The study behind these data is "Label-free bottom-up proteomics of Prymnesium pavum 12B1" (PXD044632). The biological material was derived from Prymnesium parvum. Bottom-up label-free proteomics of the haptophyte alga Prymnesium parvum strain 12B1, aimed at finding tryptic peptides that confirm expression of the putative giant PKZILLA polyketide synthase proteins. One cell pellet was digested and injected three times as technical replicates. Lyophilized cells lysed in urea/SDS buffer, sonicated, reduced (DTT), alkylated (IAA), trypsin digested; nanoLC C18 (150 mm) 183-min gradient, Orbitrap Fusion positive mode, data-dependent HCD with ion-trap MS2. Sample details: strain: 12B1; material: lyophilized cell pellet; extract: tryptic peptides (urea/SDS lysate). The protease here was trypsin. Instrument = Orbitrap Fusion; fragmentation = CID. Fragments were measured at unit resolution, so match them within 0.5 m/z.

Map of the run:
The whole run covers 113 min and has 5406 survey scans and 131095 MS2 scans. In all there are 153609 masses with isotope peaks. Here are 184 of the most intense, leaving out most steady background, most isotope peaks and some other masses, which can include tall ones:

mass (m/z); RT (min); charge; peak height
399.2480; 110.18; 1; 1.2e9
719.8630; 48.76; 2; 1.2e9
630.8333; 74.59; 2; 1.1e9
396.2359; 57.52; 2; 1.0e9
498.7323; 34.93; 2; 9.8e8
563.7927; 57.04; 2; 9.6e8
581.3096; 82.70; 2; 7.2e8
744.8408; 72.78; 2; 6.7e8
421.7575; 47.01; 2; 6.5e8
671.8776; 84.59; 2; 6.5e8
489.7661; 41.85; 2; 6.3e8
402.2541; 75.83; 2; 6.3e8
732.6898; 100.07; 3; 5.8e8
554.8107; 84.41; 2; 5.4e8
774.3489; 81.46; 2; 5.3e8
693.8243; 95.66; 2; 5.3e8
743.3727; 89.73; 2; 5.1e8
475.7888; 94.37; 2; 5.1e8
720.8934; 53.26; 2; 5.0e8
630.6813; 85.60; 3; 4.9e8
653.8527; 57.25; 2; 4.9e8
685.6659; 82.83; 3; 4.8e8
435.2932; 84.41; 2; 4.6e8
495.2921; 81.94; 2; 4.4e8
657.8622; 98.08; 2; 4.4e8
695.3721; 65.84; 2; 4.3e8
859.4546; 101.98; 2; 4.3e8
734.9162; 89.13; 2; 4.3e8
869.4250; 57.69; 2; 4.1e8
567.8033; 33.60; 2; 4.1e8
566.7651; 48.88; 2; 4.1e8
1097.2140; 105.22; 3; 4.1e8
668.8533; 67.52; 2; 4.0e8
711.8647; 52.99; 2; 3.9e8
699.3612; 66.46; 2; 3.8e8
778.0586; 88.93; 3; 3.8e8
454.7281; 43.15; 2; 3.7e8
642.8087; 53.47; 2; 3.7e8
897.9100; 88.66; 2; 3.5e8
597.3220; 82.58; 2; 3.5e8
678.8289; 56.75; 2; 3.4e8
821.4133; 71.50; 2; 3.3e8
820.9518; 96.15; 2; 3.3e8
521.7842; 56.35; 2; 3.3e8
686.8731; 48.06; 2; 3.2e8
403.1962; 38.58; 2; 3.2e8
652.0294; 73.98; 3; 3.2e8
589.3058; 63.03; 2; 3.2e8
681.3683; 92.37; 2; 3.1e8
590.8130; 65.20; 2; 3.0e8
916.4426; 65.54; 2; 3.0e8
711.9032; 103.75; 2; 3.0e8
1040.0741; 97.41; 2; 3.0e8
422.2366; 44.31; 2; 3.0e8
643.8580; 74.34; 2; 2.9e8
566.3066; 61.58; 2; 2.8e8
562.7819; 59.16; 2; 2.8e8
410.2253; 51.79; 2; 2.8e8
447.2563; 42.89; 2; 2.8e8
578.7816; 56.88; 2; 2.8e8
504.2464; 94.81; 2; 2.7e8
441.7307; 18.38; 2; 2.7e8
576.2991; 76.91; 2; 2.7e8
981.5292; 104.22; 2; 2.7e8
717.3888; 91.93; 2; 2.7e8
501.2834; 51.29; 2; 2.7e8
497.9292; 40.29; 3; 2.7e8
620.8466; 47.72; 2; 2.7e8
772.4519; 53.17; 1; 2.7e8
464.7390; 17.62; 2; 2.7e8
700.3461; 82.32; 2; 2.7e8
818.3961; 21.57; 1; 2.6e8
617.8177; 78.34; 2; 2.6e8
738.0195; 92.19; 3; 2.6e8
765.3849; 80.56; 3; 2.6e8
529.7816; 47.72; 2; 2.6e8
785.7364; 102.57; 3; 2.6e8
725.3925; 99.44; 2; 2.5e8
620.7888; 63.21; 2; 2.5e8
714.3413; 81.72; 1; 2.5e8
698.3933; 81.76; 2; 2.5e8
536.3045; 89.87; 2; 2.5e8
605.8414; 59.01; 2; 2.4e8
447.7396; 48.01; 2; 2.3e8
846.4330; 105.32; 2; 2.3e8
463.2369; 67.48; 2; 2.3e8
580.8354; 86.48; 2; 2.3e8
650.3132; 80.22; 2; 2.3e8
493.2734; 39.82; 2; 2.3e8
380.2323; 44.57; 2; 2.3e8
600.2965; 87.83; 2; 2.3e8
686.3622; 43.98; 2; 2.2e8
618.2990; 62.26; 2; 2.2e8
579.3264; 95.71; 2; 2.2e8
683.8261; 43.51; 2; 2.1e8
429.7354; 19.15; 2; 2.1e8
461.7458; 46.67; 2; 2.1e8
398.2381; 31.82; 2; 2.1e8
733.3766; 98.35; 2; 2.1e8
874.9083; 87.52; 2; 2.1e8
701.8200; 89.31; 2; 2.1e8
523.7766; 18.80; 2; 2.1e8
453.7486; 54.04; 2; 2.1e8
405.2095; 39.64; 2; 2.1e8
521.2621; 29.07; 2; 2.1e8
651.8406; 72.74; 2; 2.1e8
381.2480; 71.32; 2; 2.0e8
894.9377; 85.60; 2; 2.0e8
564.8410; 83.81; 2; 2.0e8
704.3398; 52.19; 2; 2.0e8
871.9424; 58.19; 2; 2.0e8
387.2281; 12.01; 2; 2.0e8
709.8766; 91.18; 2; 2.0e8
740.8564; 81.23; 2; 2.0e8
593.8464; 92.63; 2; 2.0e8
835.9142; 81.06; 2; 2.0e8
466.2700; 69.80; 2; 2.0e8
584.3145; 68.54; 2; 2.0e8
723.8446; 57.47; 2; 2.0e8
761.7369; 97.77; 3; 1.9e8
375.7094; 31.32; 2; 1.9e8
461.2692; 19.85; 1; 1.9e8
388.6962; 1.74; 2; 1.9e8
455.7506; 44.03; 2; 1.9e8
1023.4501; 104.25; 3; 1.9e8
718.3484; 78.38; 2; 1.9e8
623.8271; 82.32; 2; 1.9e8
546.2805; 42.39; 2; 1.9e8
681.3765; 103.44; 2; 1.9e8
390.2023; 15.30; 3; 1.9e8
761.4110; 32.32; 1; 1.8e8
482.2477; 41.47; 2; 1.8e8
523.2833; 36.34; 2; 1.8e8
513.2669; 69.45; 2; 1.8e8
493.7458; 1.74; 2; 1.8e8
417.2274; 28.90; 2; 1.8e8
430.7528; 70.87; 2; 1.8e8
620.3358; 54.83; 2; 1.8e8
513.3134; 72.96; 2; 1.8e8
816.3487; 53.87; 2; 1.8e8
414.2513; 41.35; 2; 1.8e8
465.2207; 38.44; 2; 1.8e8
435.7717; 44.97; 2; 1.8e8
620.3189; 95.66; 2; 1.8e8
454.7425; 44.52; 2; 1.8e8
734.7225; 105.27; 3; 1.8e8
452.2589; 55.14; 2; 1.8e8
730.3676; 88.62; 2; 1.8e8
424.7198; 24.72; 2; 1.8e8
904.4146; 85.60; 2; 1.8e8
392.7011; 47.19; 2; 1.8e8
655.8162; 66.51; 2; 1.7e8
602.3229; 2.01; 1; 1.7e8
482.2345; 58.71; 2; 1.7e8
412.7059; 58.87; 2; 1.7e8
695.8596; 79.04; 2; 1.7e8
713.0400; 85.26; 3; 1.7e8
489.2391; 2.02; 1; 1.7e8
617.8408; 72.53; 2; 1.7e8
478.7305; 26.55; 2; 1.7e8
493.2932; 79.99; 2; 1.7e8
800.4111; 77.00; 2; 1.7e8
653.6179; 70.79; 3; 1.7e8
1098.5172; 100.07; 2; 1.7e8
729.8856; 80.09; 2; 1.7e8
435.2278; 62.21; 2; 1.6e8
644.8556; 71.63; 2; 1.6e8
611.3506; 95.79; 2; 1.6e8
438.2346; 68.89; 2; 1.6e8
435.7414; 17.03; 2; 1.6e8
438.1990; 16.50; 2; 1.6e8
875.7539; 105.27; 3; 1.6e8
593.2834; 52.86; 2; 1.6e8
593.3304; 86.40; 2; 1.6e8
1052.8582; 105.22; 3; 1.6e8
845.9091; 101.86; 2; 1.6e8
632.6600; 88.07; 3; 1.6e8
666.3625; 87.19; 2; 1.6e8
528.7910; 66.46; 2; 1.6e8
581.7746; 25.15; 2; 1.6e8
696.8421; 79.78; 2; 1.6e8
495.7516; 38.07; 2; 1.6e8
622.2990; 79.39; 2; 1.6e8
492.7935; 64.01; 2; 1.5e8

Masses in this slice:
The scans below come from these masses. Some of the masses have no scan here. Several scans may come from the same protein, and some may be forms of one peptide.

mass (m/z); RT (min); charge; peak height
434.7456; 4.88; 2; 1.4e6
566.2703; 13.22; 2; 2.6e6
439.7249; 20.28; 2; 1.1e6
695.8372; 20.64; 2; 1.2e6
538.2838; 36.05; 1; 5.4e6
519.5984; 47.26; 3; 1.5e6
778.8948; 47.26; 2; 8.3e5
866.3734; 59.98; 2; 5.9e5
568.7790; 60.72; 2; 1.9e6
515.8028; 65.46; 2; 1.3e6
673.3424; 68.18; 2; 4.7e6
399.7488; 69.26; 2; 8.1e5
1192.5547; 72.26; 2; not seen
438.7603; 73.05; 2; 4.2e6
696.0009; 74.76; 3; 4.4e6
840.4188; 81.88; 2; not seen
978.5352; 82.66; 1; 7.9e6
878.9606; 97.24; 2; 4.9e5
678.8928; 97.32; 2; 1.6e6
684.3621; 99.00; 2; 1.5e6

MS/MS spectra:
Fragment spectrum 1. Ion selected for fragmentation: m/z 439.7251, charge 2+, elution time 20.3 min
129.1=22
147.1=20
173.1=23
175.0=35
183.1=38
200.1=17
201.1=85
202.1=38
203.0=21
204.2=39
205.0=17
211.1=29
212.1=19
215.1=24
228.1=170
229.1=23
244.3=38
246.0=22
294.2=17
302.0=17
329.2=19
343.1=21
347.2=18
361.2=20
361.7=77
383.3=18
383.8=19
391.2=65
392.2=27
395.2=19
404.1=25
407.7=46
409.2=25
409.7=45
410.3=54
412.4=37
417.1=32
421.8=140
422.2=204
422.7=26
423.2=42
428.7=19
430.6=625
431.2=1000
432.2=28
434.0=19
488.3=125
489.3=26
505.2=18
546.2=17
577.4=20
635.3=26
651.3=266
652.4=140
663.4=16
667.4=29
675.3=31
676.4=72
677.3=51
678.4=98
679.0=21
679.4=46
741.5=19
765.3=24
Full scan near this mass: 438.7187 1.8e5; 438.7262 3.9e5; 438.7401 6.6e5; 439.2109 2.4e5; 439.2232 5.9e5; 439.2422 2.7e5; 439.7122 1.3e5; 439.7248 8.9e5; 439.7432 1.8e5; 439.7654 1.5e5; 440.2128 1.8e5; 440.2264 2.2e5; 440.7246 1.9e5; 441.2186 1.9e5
Labelled peaks:
175.0: y1
211.1: b2-NH3
228.1: b2
391.2: b3
430.6: precursor-H2O++
431.2: y5
432.2: y5 isotope
488.3: y6
489.3: y6 isotope
505.2: b5
651.3: y7
652.4: y7 isotope
676.4: a8
765.3: y8
Top hit: INYGGGAAR
Conf.: high
Also possible: none found

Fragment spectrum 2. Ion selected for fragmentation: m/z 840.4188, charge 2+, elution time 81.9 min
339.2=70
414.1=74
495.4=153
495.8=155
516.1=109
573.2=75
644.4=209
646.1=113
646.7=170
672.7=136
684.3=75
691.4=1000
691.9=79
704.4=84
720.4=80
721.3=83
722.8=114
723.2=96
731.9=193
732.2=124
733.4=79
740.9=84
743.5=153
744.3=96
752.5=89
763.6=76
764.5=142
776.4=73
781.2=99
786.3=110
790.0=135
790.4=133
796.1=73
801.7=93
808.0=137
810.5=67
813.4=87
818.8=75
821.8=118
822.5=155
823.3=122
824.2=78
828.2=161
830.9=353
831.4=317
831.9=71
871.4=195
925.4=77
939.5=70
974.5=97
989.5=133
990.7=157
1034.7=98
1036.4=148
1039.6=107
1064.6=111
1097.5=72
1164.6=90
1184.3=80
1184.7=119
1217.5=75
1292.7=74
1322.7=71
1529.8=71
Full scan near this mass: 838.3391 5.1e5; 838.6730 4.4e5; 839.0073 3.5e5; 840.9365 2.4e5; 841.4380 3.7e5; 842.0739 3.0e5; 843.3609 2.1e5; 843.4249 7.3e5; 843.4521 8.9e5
Labelled peaks:
516.1: b5-NH3 or y6
644.4: y8
740.9: y15++
743.5: y9
796.1: y16-H2O++
830.9: precursor-H2O++
871.4: y10
1034.7: y11
1036.4: b9
1164.6: b11
1292.7: b13
Top hit: AQFDALYQVGAGAGPSK
Conf.: fairly high
Also possible: none found

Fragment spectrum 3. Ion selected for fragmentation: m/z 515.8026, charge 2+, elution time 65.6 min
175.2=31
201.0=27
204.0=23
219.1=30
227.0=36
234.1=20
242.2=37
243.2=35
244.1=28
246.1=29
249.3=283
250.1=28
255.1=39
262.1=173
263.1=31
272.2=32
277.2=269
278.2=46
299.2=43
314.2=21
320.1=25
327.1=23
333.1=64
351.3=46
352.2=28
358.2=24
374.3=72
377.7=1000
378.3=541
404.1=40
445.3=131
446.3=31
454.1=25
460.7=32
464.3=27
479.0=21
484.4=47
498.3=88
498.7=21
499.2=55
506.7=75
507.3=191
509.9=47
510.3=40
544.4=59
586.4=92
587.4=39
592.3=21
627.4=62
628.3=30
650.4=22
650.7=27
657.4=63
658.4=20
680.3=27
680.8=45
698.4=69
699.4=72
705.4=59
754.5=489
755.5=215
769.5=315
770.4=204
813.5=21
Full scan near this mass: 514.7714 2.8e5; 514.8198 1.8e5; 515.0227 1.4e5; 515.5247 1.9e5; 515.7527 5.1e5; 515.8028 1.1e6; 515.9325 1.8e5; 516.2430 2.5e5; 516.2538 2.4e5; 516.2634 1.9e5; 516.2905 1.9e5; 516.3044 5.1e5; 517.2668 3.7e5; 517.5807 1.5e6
Labelled peaks:
175.2: y1
246.1: y2
249.3: a2
277.2: b2
377.7: y7++
445.3: y4
446.3: y4 isotope
544.4: y5
586.4: b5
587.4: b5 isotope
754.5: y7
755.5: y7 isotope
Top hit: YLPLVAQAR
Conf.: high
Also possible: none found

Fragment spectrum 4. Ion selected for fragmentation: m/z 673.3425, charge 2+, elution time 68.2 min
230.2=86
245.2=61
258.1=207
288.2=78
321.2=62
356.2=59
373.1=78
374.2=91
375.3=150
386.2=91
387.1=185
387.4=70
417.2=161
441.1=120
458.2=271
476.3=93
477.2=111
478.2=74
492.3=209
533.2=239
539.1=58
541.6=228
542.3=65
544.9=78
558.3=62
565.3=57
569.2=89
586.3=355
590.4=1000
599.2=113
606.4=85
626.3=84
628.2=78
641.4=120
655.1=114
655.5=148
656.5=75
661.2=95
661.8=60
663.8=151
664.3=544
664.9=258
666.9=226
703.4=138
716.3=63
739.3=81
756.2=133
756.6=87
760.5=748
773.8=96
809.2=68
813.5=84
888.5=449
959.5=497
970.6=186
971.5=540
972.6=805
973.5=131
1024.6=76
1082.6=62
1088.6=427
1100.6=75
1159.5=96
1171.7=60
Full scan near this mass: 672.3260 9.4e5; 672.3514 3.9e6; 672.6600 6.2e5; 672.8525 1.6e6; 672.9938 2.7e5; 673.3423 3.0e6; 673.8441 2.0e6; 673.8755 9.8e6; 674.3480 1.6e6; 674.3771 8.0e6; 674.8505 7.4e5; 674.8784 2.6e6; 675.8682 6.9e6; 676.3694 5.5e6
Labelled peaks:
230.2: a2
258.1: b2
288.2: y2
375.3: y3
387.1: b3
458.2: b4
476.3: y4
533.2: y5
544.9: y11++
558.3: a5
569.2: b5-NH3
586.3: b5
590.4: y6
626.3: b6-NH3
664.3: precursor-H2O++
703.4: y7
739.3: b7-NH3
760.5: y8
813.5: b8
888.5: y9
959.5: y10
971.5: b10
1088.6: y11
1159.5: y12
1171.7: b12
Top hit: WAEAQGLGGTSLR
Conf.: high
Also possible: none found

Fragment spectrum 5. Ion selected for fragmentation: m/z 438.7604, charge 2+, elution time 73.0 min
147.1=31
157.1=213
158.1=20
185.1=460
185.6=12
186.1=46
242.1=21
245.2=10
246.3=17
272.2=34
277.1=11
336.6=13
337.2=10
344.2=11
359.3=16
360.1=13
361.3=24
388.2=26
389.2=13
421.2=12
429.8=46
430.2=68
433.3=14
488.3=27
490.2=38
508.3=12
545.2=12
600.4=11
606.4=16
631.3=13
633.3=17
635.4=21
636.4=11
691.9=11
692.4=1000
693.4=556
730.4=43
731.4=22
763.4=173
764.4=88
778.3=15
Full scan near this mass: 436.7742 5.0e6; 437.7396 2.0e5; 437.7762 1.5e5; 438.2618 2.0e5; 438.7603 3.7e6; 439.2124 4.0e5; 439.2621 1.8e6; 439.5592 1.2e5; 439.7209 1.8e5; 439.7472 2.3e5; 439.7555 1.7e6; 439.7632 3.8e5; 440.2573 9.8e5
Labelled peaks:
147.1: y1
157.1: a2
185.1: b2
242.1: b3
361.3: a4
429.8: precursor-H2O++
488.3: y4
490.2: a5
635.4: y5
636.4: y5 isotope
692.4: y6
693.4: y6 isotope
730.4: b7
731.4: b7 isotope
763.4: y7
764.4: y7 isotope
Top hit: LAGFEIVK
Conf.: high
Also possible: none found

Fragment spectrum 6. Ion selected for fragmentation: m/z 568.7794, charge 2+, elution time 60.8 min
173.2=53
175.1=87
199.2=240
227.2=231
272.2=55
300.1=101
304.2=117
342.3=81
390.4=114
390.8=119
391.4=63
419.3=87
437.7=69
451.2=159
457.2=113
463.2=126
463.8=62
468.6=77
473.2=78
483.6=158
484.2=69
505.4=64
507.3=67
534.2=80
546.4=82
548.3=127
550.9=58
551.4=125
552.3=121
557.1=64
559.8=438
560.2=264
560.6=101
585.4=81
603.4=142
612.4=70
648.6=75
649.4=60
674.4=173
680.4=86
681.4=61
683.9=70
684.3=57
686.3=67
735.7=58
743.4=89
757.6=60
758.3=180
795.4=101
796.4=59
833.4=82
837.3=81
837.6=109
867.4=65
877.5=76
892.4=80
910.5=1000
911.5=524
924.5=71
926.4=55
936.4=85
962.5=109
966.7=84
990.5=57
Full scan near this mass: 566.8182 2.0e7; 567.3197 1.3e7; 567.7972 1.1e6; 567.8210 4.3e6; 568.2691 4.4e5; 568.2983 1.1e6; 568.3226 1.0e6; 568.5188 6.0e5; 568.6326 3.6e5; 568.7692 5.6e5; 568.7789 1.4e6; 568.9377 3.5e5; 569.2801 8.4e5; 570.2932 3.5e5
Labelled peaks:
175.1: y1
199.2: a2
227.2: b2
304.2: y2
342.3: b3
451.2: y3
457.2: b4
552.3: y4
559.8: precursor-H2O++
585.4: b5
680.4: y5
686.3: b6
795.4: y6
796.4: y6 isotope
833.4: b7
892.4: y7-H2O
910.5: y7
911.5: y7 isotope
962.5: b8
Top hit: LLDDQTFER
Conf.: high
Also possible: none found

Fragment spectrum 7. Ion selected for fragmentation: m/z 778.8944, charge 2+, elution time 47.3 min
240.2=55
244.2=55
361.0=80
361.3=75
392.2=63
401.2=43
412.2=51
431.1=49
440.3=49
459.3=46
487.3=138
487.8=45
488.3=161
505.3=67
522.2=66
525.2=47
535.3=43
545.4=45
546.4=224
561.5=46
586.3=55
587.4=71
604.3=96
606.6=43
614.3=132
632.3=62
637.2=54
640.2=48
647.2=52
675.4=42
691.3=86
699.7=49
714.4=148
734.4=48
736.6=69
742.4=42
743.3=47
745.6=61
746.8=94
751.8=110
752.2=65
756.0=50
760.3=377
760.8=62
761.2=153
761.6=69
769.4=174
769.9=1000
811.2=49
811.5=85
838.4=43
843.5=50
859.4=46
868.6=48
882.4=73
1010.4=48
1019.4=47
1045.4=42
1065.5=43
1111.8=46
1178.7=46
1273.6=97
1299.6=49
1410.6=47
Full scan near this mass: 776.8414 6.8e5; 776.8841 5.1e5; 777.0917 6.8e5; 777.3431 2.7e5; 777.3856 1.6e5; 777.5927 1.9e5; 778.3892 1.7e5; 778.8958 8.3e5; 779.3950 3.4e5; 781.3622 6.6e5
Labelled peaks:
240.2: b2-H2O
361.3: y3
587.4: y5
714.4: y13++
769.9: precursor-H2O++
811.5: y7
868.6: y8
1065.5: b10-H2O
1111.8: y10
1178.7: b11-H2O
1299.6: y12
Top hit: EQSTDQGSHLITLK
Conf.: high
Also possible: none found

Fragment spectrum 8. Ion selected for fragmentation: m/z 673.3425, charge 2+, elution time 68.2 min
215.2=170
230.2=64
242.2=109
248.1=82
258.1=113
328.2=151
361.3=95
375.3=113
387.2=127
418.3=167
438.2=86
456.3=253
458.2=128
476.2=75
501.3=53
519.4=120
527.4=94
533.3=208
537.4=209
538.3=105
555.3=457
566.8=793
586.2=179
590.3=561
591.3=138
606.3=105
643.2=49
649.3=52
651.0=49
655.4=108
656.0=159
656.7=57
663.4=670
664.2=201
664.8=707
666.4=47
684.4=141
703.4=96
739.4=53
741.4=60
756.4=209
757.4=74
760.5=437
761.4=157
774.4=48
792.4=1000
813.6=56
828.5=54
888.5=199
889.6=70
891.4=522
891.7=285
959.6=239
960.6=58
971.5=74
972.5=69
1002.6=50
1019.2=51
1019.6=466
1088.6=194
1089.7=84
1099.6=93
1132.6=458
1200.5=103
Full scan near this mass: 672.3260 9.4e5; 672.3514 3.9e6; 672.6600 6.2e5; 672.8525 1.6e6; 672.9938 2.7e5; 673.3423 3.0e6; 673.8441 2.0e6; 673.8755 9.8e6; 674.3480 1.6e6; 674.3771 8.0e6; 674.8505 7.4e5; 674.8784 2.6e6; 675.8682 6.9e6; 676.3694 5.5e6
Same precursor as scan 4 and at about the same time. The peaks in common include scan 4's y4, y5, y6, y7, y8, y9, y10 and y11.
Labelled peaks:
230.2: a2
258.1: b2
375.3: y3
387.2: b3
458.2: b4
476.2: y4
533.3: y5
586.2: b5
590.3: y6
591.3: y6 isotope
643.2: b6
703.4: y7
739.4: b7-NH3
756.4: b7
757.4: b7 isotope
760.5: y8
761.4: y8 isotope
888.5: y9
889.6: y9 isotope
959.6: y10
960.6: y10 isotope
971.5: b10
1088.6: y11
1089.7: y11 isotope
Top hit: WAEAQGLGGTSLR
Conf.: high
Also possible: none found

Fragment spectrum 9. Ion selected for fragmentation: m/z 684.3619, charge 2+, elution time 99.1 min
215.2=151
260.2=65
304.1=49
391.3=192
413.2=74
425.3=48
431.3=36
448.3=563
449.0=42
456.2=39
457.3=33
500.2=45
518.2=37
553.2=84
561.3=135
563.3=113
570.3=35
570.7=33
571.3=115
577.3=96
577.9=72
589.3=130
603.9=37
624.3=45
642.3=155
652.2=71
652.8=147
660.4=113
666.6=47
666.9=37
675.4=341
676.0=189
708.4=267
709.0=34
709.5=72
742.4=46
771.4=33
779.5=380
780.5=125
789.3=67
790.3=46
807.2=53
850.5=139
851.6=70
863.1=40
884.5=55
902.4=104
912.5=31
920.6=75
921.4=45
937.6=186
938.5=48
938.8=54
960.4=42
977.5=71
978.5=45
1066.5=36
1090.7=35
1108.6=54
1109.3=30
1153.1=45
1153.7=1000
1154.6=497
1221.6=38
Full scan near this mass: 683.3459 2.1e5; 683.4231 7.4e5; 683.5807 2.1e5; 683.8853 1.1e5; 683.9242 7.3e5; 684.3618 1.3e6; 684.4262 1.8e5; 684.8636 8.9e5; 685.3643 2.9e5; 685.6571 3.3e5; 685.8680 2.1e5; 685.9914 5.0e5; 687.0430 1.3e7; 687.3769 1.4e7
Labelled peaks:
215.2: b2
260.2: y2
391.3: y3
413.2: b4-H2O
448.3: y4
500.2: b5-H2O
518.2: b5
561.3: y5
571.3: b6-H2O
577.3: y11++
589.3: b6
642.3: b7-H2O
660.4: b7
675.4: precursor-H2O++
708.4: y6
779.5: y7
780.5: y7 isotope
789.3: b8-H2O
850.5: y8
851.6: y8 isotope
902.4: b9-H2O
937.6: y9
938.5: y9 isotope
977.5: b10
978.5: b10 isotope
1090.7: b11-H2O
1108.6: b11
1153.7: y11
1154.6: y11 isotope
1221.6: b12
Top hit: TISESAAFIGMLK
Conf.: high
Also possible: none found

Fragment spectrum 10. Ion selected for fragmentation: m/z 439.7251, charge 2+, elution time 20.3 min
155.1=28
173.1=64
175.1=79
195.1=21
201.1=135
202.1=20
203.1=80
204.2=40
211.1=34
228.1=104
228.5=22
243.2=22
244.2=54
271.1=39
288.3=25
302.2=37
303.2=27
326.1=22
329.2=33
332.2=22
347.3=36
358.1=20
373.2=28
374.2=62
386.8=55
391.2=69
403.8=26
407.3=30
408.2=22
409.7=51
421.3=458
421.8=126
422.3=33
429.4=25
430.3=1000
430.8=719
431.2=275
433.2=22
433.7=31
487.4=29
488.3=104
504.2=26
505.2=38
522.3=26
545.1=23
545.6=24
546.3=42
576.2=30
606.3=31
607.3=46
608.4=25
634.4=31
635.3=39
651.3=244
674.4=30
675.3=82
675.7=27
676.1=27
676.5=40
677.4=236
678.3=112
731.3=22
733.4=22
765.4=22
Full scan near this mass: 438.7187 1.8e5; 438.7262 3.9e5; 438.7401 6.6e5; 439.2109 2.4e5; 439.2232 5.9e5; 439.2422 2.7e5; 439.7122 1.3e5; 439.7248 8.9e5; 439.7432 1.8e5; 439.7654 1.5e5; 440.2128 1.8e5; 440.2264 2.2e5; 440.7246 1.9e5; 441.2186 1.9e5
Same precursor as scan 1 and at about the same time. Recurring here: scan 1's b2, b3, b5, y1, y6, y7 and y8.
Labelled peaks:
175.1: y1
211.1: b2-NH3
228.1: b2
373.2: b3-H2O
391.2: b3
430.8: precursor-H2O++
488.3: y6
505.2: b5
651.3: y7
765.4: y8
Top hit: INYGGGAAR
Conf.: high
Also possible: none found

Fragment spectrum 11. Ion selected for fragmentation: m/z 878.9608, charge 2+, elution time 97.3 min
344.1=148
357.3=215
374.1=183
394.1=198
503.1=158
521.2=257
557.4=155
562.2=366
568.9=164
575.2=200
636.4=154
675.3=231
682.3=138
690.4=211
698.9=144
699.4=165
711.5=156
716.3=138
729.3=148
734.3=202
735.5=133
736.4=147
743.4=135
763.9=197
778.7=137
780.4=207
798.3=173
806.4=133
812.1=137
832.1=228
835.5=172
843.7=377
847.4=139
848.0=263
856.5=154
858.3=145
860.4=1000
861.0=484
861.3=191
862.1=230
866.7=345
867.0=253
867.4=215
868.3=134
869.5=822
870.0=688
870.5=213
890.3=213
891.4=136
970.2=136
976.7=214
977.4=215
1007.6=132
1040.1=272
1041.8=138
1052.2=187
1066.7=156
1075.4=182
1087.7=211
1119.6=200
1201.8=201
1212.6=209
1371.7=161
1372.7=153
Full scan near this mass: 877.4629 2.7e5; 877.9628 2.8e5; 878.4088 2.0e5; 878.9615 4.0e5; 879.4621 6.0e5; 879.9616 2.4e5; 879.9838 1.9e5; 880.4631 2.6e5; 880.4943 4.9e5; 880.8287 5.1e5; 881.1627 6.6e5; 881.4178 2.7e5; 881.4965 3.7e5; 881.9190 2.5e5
Labelled peaks:
357.3: y3 or b4
557.4: y5
736.4: y15++
867.4: b10-H2O
868.3: b10-H2O isotope
870.0: precursor-H2O++
1087.7: y10
1201.8: y11
Top hit: GLDAAGANNTPFALSLPK
Conf.: fairly high
Also possible: none found

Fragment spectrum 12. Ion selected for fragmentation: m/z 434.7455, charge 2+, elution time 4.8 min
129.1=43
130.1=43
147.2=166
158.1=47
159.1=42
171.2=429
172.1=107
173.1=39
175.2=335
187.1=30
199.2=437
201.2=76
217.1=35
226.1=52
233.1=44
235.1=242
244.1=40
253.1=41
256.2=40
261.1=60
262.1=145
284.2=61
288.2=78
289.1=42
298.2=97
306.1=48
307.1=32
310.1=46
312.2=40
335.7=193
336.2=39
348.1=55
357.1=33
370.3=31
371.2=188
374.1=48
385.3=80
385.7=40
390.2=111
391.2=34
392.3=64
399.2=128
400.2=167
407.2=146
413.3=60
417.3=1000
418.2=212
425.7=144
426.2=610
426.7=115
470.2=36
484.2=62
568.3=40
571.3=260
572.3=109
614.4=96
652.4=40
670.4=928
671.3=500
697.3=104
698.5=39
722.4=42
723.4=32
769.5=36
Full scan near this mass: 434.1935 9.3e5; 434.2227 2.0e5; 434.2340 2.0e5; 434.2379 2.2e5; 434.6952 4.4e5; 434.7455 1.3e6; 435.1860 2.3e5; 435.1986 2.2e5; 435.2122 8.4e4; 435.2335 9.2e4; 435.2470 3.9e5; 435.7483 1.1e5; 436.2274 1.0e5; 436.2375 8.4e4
Labelled peaks:
129.1: y1-H2O
130.1: y1-NH3
147.2: y1
171.2: a2
199.2: b2
284.2: y2
298.2: b3
335.7: y6++
385.3: b4
413.3: y3
426.2: precursor-H2O++
484.2: y4
571.3: y5
572.3: y5 isotope
652.4: y6-H2O
670.4: y6
671.3: y6 isotope
722.4: b7
769.5: y7
Top hit: VVVSAEHK
Conf.: high
Also possible: none found

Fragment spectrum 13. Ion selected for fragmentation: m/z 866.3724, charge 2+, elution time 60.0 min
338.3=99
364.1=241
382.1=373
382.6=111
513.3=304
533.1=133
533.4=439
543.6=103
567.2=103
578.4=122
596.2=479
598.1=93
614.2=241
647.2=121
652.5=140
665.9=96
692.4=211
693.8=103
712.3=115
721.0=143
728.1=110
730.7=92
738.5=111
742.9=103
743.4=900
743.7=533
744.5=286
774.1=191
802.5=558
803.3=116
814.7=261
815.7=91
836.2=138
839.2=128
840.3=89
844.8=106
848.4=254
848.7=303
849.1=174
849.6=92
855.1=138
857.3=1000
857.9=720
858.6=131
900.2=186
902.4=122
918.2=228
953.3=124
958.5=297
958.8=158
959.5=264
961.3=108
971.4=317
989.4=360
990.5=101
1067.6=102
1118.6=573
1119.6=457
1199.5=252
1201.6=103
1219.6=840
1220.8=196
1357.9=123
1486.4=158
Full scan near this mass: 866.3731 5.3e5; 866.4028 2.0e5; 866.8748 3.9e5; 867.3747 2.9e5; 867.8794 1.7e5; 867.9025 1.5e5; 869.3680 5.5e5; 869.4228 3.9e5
Labelled peaks:
364.1: b3-H2O
382.1: b3
513.3: b4
533.4: y5
596.2: b5-H2O
614.2: b5
743.4: y7
774.1: b6
814.7: y8
815.7: y8 isotope
857.3: precursor-H2O++
900.2: b8-H2O
918.2: b8
958.5: y10
971.4: b9-H2O
989.4: b9
990.5: b9 isotope
1118.6: y11
1119.6: y11 isotope
1199.5: b11
1201.6: y12-H2O
1219.6: y12
1220.8: y12 isotope
1486.4: b14
Top hit: C[+39.9949]HTMTC[+57.0215]GSAPISAEVK
Conf.: medium
Also possible: none found

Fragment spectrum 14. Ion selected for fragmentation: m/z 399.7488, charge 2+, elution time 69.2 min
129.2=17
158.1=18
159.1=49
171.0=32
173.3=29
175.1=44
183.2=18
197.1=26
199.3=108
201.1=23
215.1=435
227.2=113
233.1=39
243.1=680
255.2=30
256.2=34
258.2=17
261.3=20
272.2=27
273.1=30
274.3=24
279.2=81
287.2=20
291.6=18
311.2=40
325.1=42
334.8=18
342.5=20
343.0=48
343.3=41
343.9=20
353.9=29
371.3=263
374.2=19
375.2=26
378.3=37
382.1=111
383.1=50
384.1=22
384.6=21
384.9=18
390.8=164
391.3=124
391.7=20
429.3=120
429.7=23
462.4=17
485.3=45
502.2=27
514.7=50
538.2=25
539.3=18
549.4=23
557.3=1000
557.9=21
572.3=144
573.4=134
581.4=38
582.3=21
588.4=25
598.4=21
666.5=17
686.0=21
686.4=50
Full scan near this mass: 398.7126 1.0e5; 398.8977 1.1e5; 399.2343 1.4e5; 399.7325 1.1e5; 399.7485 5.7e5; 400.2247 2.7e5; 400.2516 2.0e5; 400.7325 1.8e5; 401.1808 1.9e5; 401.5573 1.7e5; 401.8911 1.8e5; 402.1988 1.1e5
Labelled peaks:
173.3: a2
175.1: y1
201.1: b2
243.1: y4++
272.2: y2
371.3: b4
390.8: precursor-H2O++
485.3: y4
581.4: y5-NH3
598.4: y5
Top hit: ISLGRPR
Conf.: low
Also possible: LLSGRPR (very low); LSGLRPR (very low)

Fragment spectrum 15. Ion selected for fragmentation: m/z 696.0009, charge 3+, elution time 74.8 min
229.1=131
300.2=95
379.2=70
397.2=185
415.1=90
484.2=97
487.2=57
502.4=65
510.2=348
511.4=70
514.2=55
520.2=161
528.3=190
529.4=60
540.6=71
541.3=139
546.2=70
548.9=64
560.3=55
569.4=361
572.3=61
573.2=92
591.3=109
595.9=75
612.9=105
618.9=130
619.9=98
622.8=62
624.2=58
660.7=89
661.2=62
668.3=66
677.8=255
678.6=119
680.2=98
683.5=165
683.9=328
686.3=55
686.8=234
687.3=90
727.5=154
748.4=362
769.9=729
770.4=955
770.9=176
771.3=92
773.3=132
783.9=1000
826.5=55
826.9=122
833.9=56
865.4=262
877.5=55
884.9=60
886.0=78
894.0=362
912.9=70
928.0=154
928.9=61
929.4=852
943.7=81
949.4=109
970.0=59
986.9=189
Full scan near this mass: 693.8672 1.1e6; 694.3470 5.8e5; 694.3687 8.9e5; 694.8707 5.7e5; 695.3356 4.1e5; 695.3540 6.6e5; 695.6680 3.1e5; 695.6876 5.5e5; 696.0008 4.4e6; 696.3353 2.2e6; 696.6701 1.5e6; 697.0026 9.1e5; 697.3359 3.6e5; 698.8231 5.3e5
Labelled peaks:
229.1: b2
300.2: b3
484.2: y4
520.2: b5
541.3: y5
569.4: y11++
572.3: b11++
573.2: b6-H2O
591.3: b6
618.9: y12++
668.3: y13++
680.2: b13++
727.5: y7
748.4: y14++
773.3: b15++
783.9: y15++
865.4: y16++
894.0: y17++
929.4: y18++
943.7: y9
949.4: b9
986.9: y19++
Top hit: LDAGYAC[+57.0215]VVGHESGEGPVLR
Conf.: high
Also possible: none found

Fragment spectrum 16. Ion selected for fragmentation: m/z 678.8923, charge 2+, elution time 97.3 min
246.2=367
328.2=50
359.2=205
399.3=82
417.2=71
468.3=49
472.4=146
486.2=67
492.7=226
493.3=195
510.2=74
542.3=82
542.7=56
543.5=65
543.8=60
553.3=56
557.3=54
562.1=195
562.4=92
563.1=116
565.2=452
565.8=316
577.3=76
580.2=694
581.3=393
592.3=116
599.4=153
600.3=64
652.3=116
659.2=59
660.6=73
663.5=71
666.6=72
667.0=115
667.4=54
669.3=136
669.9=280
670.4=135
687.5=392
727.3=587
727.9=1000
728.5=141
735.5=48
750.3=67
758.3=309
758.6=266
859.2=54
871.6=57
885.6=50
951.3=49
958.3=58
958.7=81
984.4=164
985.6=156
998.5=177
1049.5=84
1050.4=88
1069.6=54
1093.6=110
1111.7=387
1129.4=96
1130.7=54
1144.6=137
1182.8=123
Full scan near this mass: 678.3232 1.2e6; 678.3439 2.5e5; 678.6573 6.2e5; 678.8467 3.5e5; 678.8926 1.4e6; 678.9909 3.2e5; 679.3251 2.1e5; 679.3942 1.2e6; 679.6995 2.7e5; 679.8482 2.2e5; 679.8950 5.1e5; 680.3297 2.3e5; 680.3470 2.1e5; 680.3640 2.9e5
Labelled peaks:
246.2: y2
328.2: b3
359.2: y3
399.3: b4
468.3: b5-H2O
472.4: y4
486.2: b5
599.4: b6
652.3: b7-H2O
669.9: precursor-H2O++
687.5: y6
758.3: y7
871.6: y8
885.6: b9
958.7: y9
998.5: b10
1093.6: b11-H2O
1111.7: b11
1144.6: y11
1182.8: b12
Top hit: VLDASIASQLLAR
Conf.: high
Also possible: none found

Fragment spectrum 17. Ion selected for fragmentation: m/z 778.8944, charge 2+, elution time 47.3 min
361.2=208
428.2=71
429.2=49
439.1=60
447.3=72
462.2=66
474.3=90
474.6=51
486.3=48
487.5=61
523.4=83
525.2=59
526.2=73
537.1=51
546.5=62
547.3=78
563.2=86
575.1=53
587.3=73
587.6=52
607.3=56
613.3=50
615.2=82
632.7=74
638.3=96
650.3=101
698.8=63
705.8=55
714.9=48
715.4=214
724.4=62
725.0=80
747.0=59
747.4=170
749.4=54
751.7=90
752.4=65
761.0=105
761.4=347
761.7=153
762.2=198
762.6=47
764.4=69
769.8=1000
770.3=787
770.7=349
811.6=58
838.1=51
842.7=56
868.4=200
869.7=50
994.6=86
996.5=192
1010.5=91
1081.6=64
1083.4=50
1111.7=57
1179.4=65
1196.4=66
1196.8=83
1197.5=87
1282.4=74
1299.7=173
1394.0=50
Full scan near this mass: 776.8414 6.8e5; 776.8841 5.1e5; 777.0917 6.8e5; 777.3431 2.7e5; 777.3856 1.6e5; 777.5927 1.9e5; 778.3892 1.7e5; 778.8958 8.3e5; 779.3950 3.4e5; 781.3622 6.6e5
The same precursor as scan 7 and at about the same time. The peaks in common include scan 7's y3, y5, y7, y8, y10 and y12.
Labelled peaks:
361.2: y3
428.2: b4-H2O
474.3: y4
587.3: y5
650.3: y12++
724.4: y6
769.8: precursor-H2O++
811.6: y7
868.4: y8
996.5: y9
1083.4: b10
1111.7: y10
1179.4: b11-NH3
1196.4: b11
1299.7: y12
Top hit: EQSTDQGSHLITLK
Conf.: high
Also possible: none found

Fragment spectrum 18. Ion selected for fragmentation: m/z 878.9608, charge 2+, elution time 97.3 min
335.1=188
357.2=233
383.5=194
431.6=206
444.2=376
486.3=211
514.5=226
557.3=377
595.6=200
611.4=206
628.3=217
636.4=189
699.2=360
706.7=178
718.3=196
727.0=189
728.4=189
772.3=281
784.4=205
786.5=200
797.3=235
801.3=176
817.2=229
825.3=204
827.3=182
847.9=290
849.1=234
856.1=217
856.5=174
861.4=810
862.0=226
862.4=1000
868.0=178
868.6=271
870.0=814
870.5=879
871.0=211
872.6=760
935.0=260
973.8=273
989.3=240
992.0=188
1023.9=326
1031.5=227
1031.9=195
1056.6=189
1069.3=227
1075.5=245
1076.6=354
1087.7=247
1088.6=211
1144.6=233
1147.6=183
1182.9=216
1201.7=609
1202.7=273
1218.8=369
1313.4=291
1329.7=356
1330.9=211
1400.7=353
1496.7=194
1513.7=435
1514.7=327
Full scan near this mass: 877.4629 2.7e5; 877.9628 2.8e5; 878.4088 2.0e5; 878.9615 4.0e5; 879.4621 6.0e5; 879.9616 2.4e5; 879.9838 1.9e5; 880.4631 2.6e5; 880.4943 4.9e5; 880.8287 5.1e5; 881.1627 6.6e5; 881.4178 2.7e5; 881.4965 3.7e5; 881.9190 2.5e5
Same precursor as scan 11 and at about the same time. Recurring here: scan 11's y5, y10 and y11.
Labelled peaks:
357.2: y3 or b4
444.2: y4
557.3: y5
611.4: y6-NH3
628.3: y6
784.4: b9
870.0: precursor-H2O++
872.6: y8
1087.7: y10
1088.6: y10 isotope
1201.7: y11
1202.7: y11 isotope
1313.4: b14
1329.7: y13
1400.7: y14
1496.7: b16-NH3
1513.7: b16
1514.7: b16 isotope
Top hit: GLDAAGANNTPFALSLPK
Conf.: high
Also possible: none found

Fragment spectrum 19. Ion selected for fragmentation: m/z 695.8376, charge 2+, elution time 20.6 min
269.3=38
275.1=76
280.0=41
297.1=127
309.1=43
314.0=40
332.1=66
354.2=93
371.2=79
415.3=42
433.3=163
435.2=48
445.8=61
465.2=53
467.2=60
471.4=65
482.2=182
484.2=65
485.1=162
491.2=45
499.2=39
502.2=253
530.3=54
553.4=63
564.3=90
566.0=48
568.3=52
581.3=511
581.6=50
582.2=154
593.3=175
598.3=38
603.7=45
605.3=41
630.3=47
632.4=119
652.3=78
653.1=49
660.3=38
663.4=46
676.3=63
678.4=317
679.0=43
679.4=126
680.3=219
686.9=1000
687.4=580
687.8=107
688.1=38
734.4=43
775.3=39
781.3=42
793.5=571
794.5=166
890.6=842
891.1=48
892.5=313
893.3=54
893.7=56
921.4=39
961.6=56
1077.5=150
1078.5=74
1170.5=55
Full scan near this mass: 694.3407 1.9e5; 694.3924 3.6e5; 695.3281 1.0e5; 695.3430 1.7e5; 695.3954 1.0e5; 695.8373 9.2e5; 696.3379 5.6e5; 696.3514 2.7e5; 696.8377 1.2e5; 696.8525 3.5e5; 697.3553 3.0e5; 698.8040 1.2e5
Labelled peaks:
275.1: y3
297.1: b3-NH3
332.1: y4
354.2: b4-NH3
371.2: b4
415.3: y5-H2O
433.3: y5
482.2: b5-NH3
499.2: b5
581.3: b6-NH3
593.3: y6
598.3: b6
676.3: y7-H2O
680.3: b7-NH3
686.9: precursor-H2O++
775.3: y8-H2O
793.5: y8
794.5: y8 isotope
892.5: y9
893.3: y9 isotope
1077.5: y11
1078.5: y11 isotope
1170.5: b12-NH3
Top hit: QGQGQVVTC[+57.0215]TGAGK
Conf.: high
Also possible: none found

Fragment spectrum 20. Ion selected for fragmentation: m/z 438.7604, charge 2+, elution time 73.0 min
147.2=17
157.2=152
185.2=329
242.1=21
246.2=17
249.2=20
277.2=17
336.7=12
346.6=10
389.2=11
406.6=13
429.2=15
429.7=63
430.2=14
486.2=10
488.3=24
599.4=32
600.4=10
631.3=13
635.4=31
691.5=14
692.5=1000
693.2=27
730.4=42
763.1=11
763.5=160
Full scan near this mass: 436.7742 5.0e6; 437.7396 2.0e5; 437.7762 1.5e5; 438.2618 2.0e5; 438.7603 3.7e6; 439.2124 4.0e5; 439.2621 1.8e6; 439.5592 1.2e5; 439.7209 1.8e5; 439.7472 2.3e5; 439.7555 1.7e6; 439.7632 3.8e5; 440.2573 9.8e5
Same precursor as scan 5 and at about the same time. Shared peaks include scan 5's b2, b3, b7, y4, y5, y6 and y7.
Labelled peaks:
157.2: a2
185.2: b2
242.1: b3
246.2: y2
389.2: b4
429.7: precursor-H2O++
488.3: y4
635.4: y5
692.5: y6
730.4: b7
763.5: y7
Top hit: LAGFEIVK
Conf.: high
Also possible: none found

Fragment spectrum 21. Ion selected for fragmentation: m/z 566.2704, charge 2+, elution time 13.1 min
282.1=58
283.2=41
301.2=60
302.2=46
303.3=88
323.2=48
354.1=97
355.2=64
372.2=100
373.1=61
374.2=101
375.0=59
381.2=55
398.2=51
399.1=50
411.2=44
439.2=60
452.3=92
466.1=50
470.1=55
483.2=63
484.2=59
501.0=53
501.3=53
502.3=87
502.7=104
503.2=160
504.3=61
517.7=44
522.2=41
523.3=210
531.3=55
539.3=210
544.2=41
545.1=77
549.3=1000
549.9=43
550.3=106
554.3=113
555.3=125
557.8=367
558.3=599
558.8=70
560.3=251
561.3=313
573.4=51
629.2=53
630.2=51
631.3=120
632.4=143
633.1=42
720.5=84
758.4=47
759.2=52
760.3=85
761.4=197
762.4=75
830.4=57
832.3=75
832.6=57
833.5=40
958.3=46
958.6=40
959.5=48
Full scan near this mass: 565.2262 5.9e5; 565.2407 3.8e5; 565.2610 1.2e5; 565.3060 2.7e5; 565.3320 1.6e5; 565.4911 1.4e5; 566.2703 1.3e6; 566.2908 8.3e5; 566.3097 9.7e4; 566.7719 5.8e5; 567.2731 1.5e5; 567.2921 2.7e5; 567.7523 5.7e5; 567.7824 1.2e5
Labelled peaks:
303.3: y2
374.2: b5 or y3
503.2: b6
504.3: b6 isotope
558.3: y5
629.2: y6
959.5: y10
Top hit: DGSGGEASPAKR
Conf.: high
Also possible: none found

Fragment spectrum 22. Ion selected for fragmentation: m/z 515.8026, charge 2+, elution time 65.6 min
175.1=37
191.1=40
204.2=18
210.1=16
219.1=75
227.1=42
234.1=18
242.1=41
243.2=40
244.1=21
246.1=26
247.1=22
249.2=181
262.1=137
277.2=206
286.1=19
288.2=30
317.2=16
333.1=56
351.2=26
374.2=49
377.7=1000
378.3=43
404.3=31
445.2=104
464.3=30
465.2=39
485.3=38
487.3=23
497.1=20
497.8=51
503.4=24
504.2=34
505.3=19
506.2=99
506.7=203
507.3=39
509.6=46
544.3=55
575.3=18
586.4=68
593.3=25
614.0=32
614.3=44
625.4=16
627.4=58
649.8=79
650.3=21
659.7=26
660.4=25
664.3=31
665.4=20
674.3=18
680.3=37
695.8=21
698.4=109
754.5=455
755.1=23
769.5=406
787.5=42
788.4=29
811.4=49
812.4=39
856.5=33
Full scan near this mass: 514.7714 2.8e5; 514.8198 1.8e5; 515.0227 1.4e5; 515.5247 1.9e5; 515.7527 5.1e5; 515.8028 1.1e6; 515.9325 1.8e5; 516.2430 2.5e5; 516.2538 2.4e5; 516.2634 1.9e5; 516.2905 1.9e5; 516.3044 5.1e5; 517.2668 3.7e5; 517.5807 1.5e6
Same precursor as scan 3 and at about the same time. The peaks in common include that scan's b2, b5, y1, y2, y4, y5, y7 and y7++.
Labelled peaks:
175.1: y1
246.1: y2
249.2: a2
277.2: b2
377.7: y7++
445.2: y4
487.3: b4
506.7: precursor-H2O++
544.3: y5
586.4: b5
754.5: y7
856.5: b8
Top hit: YLPLVAQAR
Conf.: high
Also possible: none found

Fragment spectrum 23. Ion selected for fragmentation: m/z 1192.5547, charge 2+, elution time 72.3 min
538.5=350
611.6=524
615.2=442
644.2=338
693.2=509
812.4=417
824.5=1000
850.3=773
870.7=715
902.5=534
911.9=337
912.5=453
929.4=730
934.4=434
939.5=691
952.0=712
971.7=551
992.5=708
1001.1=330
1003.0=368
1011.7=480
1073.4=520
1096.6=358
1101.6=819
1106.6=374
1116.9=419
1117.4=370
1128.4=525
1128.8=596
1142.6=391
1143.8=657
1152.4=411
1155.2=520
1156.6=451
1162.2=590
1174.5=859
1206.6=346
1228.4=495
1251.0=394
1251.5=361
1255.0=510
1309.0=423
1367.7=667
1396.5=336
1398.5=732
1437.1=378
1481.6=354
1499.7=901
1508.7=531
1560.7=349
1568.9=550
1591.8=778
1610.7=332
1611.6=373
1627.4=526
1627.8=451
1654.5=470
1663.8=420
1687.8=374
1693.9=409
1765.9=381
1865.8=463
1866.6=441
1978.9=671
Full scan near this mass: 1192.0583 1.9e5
Labelled peaks:
824.5: y7
939.5: y8
1398.5: y12
1499.7: y13
1627.8: y14
1865.8: y16
1866.6: y16 isotope
1978.9: y17
Top hit: SFAVLTHQTNESEDTQSSFVR with an M+1 precursor
Conf.: fairly high
Also possible: none found

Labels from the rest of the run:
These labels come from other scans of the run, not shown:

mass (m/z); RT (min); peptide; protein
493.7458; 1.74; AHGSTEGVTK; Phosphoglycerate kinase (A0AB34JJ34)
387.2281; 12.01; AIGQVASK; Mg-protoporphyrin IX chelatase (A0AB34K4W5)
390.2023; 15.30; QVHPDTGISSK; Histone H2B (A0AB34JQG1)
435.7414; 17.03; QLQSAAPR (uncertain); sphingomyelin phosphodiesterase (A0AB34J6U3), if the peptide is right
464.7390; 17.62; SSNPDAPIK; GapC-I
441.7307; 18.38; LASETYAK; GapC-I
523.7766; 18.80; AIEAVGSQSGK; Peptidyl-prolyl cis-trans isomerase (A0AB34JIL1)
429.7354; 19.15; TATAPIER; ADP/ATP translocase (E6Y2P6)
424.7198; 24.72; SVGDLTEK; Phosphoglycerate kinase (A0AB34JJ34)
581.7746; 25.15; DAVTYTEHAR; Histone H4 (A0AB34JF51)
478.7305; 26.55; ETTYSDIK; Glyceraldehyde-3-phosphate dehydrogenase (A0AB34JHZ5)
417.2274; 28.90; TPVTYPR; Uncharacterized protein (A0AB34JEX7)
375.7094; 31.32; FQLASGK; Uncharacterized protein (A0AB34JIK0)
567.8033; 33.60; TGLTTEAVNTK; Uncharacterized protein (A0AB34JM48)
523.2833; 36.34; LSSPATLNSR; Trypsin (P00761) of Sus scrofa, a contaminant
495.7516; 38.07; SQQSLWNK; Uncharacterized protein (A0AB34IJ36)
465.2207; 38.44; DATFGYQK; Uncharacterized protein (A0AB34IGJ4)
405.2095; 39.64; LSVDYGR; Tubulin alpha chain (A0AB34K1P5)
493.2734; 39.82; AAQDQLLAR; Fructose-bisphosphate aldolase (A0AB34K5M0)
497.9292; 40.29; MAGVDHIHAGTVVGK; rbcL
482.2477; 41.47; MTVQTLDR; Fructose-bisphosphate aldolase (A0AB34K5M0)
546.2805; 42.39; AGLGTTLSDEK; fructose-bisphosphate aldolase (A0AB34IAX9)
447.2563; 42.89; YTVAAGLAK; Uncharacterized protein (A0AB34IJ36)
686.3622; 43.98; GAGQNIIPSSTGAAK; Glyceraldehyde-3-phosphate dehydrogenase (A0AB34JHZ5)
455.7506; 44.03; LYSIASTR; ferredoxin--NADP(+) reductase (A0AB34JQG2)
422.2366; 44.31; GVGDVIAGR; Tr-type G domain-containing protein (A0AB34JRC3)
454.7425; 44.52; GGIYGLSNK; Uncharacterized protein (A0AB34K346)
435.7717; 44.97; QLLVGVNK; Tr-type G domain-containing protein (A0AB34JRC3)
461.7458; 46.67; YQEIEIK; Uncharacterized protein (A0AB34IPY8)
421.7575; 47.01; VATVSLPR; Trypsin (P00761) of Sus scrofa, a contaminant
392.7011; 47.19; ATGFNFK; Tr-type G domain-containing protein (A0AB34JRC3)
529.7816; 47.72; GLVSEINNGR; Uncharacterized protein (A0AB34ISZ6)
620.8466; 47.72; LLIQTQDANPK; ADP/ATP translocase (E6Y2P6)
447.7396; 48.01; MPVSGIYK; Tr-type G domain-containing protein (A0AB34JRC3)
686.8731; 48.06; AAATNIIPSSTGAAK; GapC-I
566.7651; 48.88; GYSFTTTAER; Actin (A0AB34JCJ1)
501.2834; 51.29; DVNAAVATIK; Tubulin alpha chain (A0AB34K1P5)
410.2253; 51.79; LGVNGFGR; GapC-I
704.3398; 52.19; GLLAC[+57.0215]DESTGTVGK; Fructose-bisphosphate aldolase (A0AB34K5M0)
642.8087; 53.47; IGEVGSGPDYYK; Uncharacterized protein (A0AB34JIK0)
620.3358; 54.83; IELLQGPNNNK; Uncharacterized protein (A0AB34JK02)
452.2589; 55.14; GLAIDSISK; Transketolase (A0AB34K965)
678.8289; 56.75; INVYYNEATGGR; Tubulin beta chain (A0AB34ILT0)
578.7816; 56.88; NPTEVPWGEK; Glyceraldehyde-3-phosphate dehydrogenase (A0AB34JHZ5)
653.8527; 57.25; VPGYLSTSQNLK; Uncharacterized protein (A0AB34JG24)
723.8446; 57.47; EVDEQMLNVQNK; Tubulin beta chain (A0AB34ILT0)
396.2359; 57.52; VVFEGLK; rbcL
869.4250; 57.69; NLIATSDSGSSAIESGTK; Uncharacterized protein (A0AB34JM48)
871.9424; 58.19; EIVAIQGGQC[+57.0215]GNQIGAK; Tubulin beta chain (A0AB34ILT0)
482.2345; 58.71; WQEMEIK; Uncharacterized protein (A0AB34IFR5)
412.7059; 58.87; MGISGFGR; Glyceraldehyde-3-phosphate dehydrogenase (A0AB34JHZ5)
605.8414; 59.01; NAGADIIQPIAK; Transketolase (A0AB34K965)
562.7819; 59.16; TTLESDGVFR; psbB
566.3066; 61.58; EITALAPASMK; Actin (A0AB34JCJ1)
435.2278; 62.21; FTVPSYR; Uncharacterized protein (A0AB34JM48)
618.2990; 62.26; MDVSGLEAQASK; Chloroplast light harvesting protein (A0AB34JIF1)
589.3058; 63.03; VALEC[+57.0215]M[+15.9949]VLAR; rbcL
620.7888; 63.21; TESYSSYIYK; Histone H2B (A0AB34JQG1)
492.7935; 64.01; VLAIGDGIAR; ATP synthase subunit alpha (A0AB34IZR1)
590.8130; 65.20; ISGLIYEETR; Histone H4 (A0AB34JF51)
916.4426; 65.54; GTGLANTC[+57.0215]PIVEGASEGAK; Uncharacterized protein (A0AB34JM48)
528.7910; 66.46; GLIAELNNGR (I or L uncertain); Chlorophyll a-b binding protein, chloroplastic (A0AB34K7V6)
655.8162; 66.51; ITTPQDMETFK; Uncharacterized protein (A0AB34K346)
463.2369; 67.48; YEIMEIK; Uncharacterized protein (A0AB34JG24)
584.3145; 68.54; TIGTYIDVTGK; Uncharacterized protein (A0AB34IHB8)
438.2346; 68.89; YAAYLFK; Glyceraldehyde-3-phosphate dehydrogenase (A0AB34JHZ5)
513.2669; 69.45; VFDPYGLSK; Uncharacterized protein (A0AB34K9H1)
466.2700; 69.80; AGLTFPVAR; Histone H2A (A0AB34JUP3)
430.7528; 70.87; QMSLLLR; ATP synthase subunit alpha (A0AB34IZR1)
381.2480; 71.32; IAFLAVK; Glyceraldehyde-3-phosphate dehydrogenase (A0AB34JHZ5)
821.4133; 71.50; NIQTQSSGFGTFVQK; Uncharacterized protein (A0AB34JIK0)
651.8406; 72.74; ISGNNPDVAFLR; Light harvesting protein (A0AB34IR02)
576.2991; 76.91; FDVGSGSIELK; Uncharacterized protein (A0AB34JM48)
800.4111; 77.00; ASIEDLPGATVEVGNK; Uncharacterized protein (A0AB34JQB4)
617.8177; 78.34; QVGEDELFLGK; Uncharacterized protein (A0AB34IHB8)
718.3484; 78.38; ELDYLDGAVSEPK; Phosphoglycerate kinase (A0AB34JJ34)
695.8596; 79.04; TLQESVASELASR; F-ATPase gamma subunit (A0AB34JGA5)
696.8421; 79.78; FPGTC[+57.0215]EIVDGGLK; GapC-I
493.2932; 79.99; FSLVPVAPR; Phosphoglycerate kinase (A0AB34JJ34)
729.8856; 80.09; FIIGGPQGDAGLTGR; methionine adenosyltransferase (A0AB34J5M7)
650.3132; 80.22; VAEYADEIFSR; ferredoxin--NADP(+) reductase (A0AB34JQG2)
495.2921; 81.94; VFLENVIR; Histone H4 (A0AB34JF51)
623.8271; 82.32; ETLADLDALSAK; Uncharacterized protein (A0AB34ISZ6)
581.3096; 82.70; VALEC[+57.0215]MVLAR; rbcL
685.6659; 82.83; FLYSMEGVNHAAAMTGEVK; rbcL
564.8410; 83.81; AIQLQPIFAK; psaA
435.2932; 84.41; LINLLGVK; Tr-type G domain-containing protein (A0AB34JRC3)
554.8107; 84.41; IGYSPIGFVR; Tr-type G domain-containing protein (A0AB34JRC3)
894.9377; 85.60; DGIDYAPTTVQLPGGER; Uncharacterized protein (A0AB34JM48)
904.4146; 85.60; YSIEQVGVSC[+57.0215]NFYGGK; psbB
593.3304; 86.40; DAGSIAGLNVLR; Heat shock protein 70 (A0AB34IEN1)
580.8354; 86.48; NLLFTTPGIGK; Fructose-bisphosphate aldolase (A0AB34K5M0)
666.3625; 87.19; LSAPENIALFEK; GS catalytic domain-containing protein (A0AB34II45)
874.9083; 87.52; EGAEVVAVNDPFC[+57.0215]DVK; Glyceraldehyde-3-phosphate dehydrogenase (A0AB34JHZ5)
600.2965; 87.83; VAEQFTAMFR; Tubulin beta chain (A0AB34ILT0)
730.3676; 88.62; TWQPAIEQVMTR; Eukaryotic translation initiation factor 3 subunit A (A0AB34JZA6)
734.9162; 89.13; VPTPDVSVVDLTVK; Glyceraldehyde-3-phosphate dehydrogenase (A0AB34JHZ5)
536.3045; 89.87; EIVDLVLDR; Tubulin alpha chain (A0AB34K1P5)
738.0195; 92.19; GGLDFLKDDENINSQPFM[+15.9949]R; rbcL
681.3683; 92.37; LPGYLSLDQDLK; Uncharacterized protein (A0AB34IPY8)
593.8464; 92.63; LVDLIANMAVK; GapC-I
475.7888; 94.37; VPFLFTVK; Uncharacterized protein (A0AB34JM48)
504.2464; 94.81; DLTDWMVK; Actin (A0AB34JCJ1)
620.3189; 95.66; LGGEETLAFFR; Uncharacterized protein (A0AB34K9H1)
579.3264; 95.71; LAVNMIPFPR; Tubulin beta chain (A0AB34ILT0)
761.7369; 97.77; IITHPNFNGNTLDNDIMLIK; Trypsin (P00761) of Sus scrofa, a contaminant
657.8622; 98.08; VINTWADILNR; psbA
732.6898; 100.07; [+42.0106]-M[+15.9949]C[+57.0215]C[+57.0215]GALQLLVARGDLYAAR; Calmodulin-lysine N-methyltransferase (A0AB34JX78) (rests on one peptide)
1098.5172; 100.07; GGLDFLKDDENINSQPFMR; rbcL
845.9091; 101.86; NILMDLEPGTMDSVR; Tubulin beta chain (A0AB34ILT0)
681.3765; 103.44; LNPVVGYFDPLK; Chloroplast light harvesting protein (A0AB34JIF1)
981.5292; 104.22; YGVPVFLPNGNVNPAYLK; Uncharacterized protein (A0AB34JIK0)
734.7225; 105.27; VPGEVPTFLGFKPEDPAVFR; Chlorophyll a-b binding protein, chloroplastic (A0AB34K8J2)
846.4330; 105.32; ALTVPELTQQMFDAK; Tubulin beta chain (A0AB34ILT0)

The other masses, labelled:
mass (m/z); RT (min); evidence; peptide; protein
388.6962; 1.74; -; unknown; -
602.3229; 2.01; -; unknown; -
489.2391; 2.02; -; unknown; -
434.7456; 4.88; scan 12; VVVSAEHK; DJ-1/PfpI domain-containing protein (A0AB34IGT6)
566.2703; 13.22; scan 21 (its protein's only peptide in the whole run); DGSGGEASPAKR; EF-hand domain-containing protein (A0AB34IRD5) (rests on one peptide)
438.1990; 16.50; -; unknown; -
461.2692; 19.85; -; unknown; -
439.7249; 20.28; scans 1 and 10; INYGGGAAR; Chromatin-remodeling complex ATPase (A0AB34JGE6)
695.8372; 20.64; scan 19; QGQGQVVTC[+57.0215]TGAGK; DNA damage-binding protein 1 (A0AB34JTS6)
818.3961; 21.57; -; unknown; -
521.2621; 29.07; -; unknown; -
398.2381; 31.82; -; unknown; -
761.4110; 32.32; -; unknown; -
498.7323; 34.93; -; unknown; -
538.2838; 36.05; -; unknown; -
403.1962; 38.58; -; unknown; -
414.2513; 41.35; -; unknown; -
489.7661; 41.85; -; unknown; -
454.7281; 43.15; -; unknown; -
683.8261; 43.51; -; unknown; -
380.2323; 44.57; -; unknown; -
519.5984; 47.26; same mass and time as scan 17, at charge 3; EQSTDQGSHLITLK; Uncharacterized protein (A0AB34IDE1)
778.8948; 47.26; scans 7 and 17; EQSTDQGSHLITLK; Uncharacterized protein (A0AB34IDE1)
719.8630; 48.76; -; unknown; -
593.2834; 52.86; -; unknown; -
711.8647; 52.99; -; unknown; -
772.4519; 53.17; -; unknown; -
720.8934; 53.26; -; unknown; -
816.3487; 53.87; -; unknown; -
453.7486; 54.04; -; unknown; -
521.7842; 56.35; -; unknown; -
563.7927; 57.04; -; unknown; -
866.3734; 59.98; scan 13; C[+39.9949]HTMTC[+57.0215]GSAPISAEVK (uncertain); AMP-dependent synthetase/ligase domain-containing protein (A0AB34J8N2), if the peptide is right
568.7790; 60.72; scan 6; LLDDQTFER; DNA damage-binding protein 1 (A0AB34JTS6)
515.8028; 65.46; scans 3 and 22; YLPLVAQAR; Uncharacterized protein (A0AB34IDE1)
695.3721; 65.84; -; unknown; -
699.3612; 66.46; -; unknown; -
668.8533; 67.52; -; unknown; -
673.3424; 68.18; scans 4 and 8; WAEAQGLGGTSLR; AMP-dependent synthetase/ligase domain-containing protein (A0AB34J8N2)
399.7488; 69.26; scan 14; ISLGRPR (uncertain); -
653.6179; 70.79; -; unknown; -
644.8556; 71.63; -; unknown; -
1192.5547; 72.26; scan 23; SFAVLTHQTNESEDTQSSFVR with an M+1 precursor; DNA damage-binding protein 1 (A0AB34JTS6)
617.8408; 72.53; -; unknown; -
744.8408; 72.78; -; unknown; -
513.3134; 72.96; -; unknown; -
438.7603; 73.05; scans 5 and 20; LAGFEIVK; AMP-dependent synthetase/ligase domain-containing protein (A0AB34J8N2)
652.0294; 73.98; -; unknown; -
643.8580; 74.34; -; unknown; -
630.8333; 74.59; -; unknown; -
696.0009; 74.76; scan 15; LDAGYAC[+57.0215]VVGHESGEGPVLR; AMP-dependent synthetase/ligase domain-containing protein (A0AB34J8N2)
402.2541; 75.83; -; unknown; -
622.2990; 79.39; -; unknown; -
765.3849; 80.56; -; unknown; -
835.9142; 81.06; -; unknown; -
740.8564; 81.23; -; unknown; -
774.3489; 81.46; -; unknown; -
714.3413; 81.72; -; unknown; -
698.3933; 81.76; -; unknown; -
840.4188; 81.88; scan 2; AQFDALYQVGAGAGPSK; AMP-dependent synthetase/ligase domain-containing protein (A0AB34J8N2)
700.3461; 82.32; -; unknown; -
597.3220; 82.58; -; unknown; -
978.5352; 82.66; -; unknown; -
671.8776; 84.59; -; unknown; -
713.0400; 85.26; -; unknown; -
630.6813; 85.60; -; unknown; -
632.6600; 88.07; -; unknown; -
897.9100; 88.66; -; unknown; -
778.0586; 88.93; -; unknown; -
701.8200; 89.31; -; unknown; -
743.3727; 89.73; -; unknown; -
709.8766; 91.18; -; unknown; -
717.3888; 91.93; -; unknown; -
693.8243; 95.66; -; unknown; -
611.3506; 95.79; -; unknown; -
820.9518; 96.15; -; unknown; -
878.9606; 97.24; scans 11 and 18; GLDAAGANNTPFALSLPK; Chromatin-remodeling complex ATPase (A0AB34JGE6)
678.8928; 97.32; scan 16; VLDASIASQLLAR; Uncharacterized protein (A0AB34IDE1)
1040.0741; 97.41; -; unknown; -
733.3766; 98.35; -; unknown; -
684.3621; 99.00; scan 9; TISESAAFIGMLK; DJ-1/PfpI domain-containing protein (A0AB34IGT6)
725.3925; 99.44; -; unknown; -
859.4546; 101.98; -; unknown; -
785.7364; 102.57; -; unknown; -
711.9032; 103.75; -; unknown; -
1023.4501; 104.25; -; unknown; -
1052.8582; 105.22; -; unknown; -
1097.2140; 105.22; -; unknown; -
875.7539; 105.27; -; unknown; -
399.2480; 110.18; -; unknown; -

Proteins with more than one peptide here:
- Scans 1, 10, 11 and 18: 2 peptides of Chromatin-remodeling complex ATPase (AB1Y20_022169, A0AB34JGE6). These scans cover residues 741-758 and 950-958 of its 1060 residues.
- Scans 2, 4, 5, 8, 15 and 20: 4 peptides of AMP-dependent synthetase/ligase domain-containing protein (AB1Y20_004084, A0AB34J8N2). These scans cover residues 9-28, 582-594, 622-629 and 662-678 of its 679 residues. Scan 13 may belong here too.
- Scans 3, 7, 16, 17 and 22: 3 peptides of Uncharacterized protein (AB1Y20_014625, A0AB34IDE1). These scans cover residues 13-25, 366-379 and 385-393 of its 488 residues.
- Scans 6, 19 and 23: 3 peptides of DNA damage-binding protein 1 (AB1Y20_020120, A0AB34JTS6). These scans cover residues 358-371 and 741-770 of its 1104 residues.
- Scans 9 and 12: 2 peptides of DJ-1/PfpI domain-containing protein (AB1Y20_013795, A0AB34IGT6). These scans cover residues 77-89 and 145-152 of its 189 residues.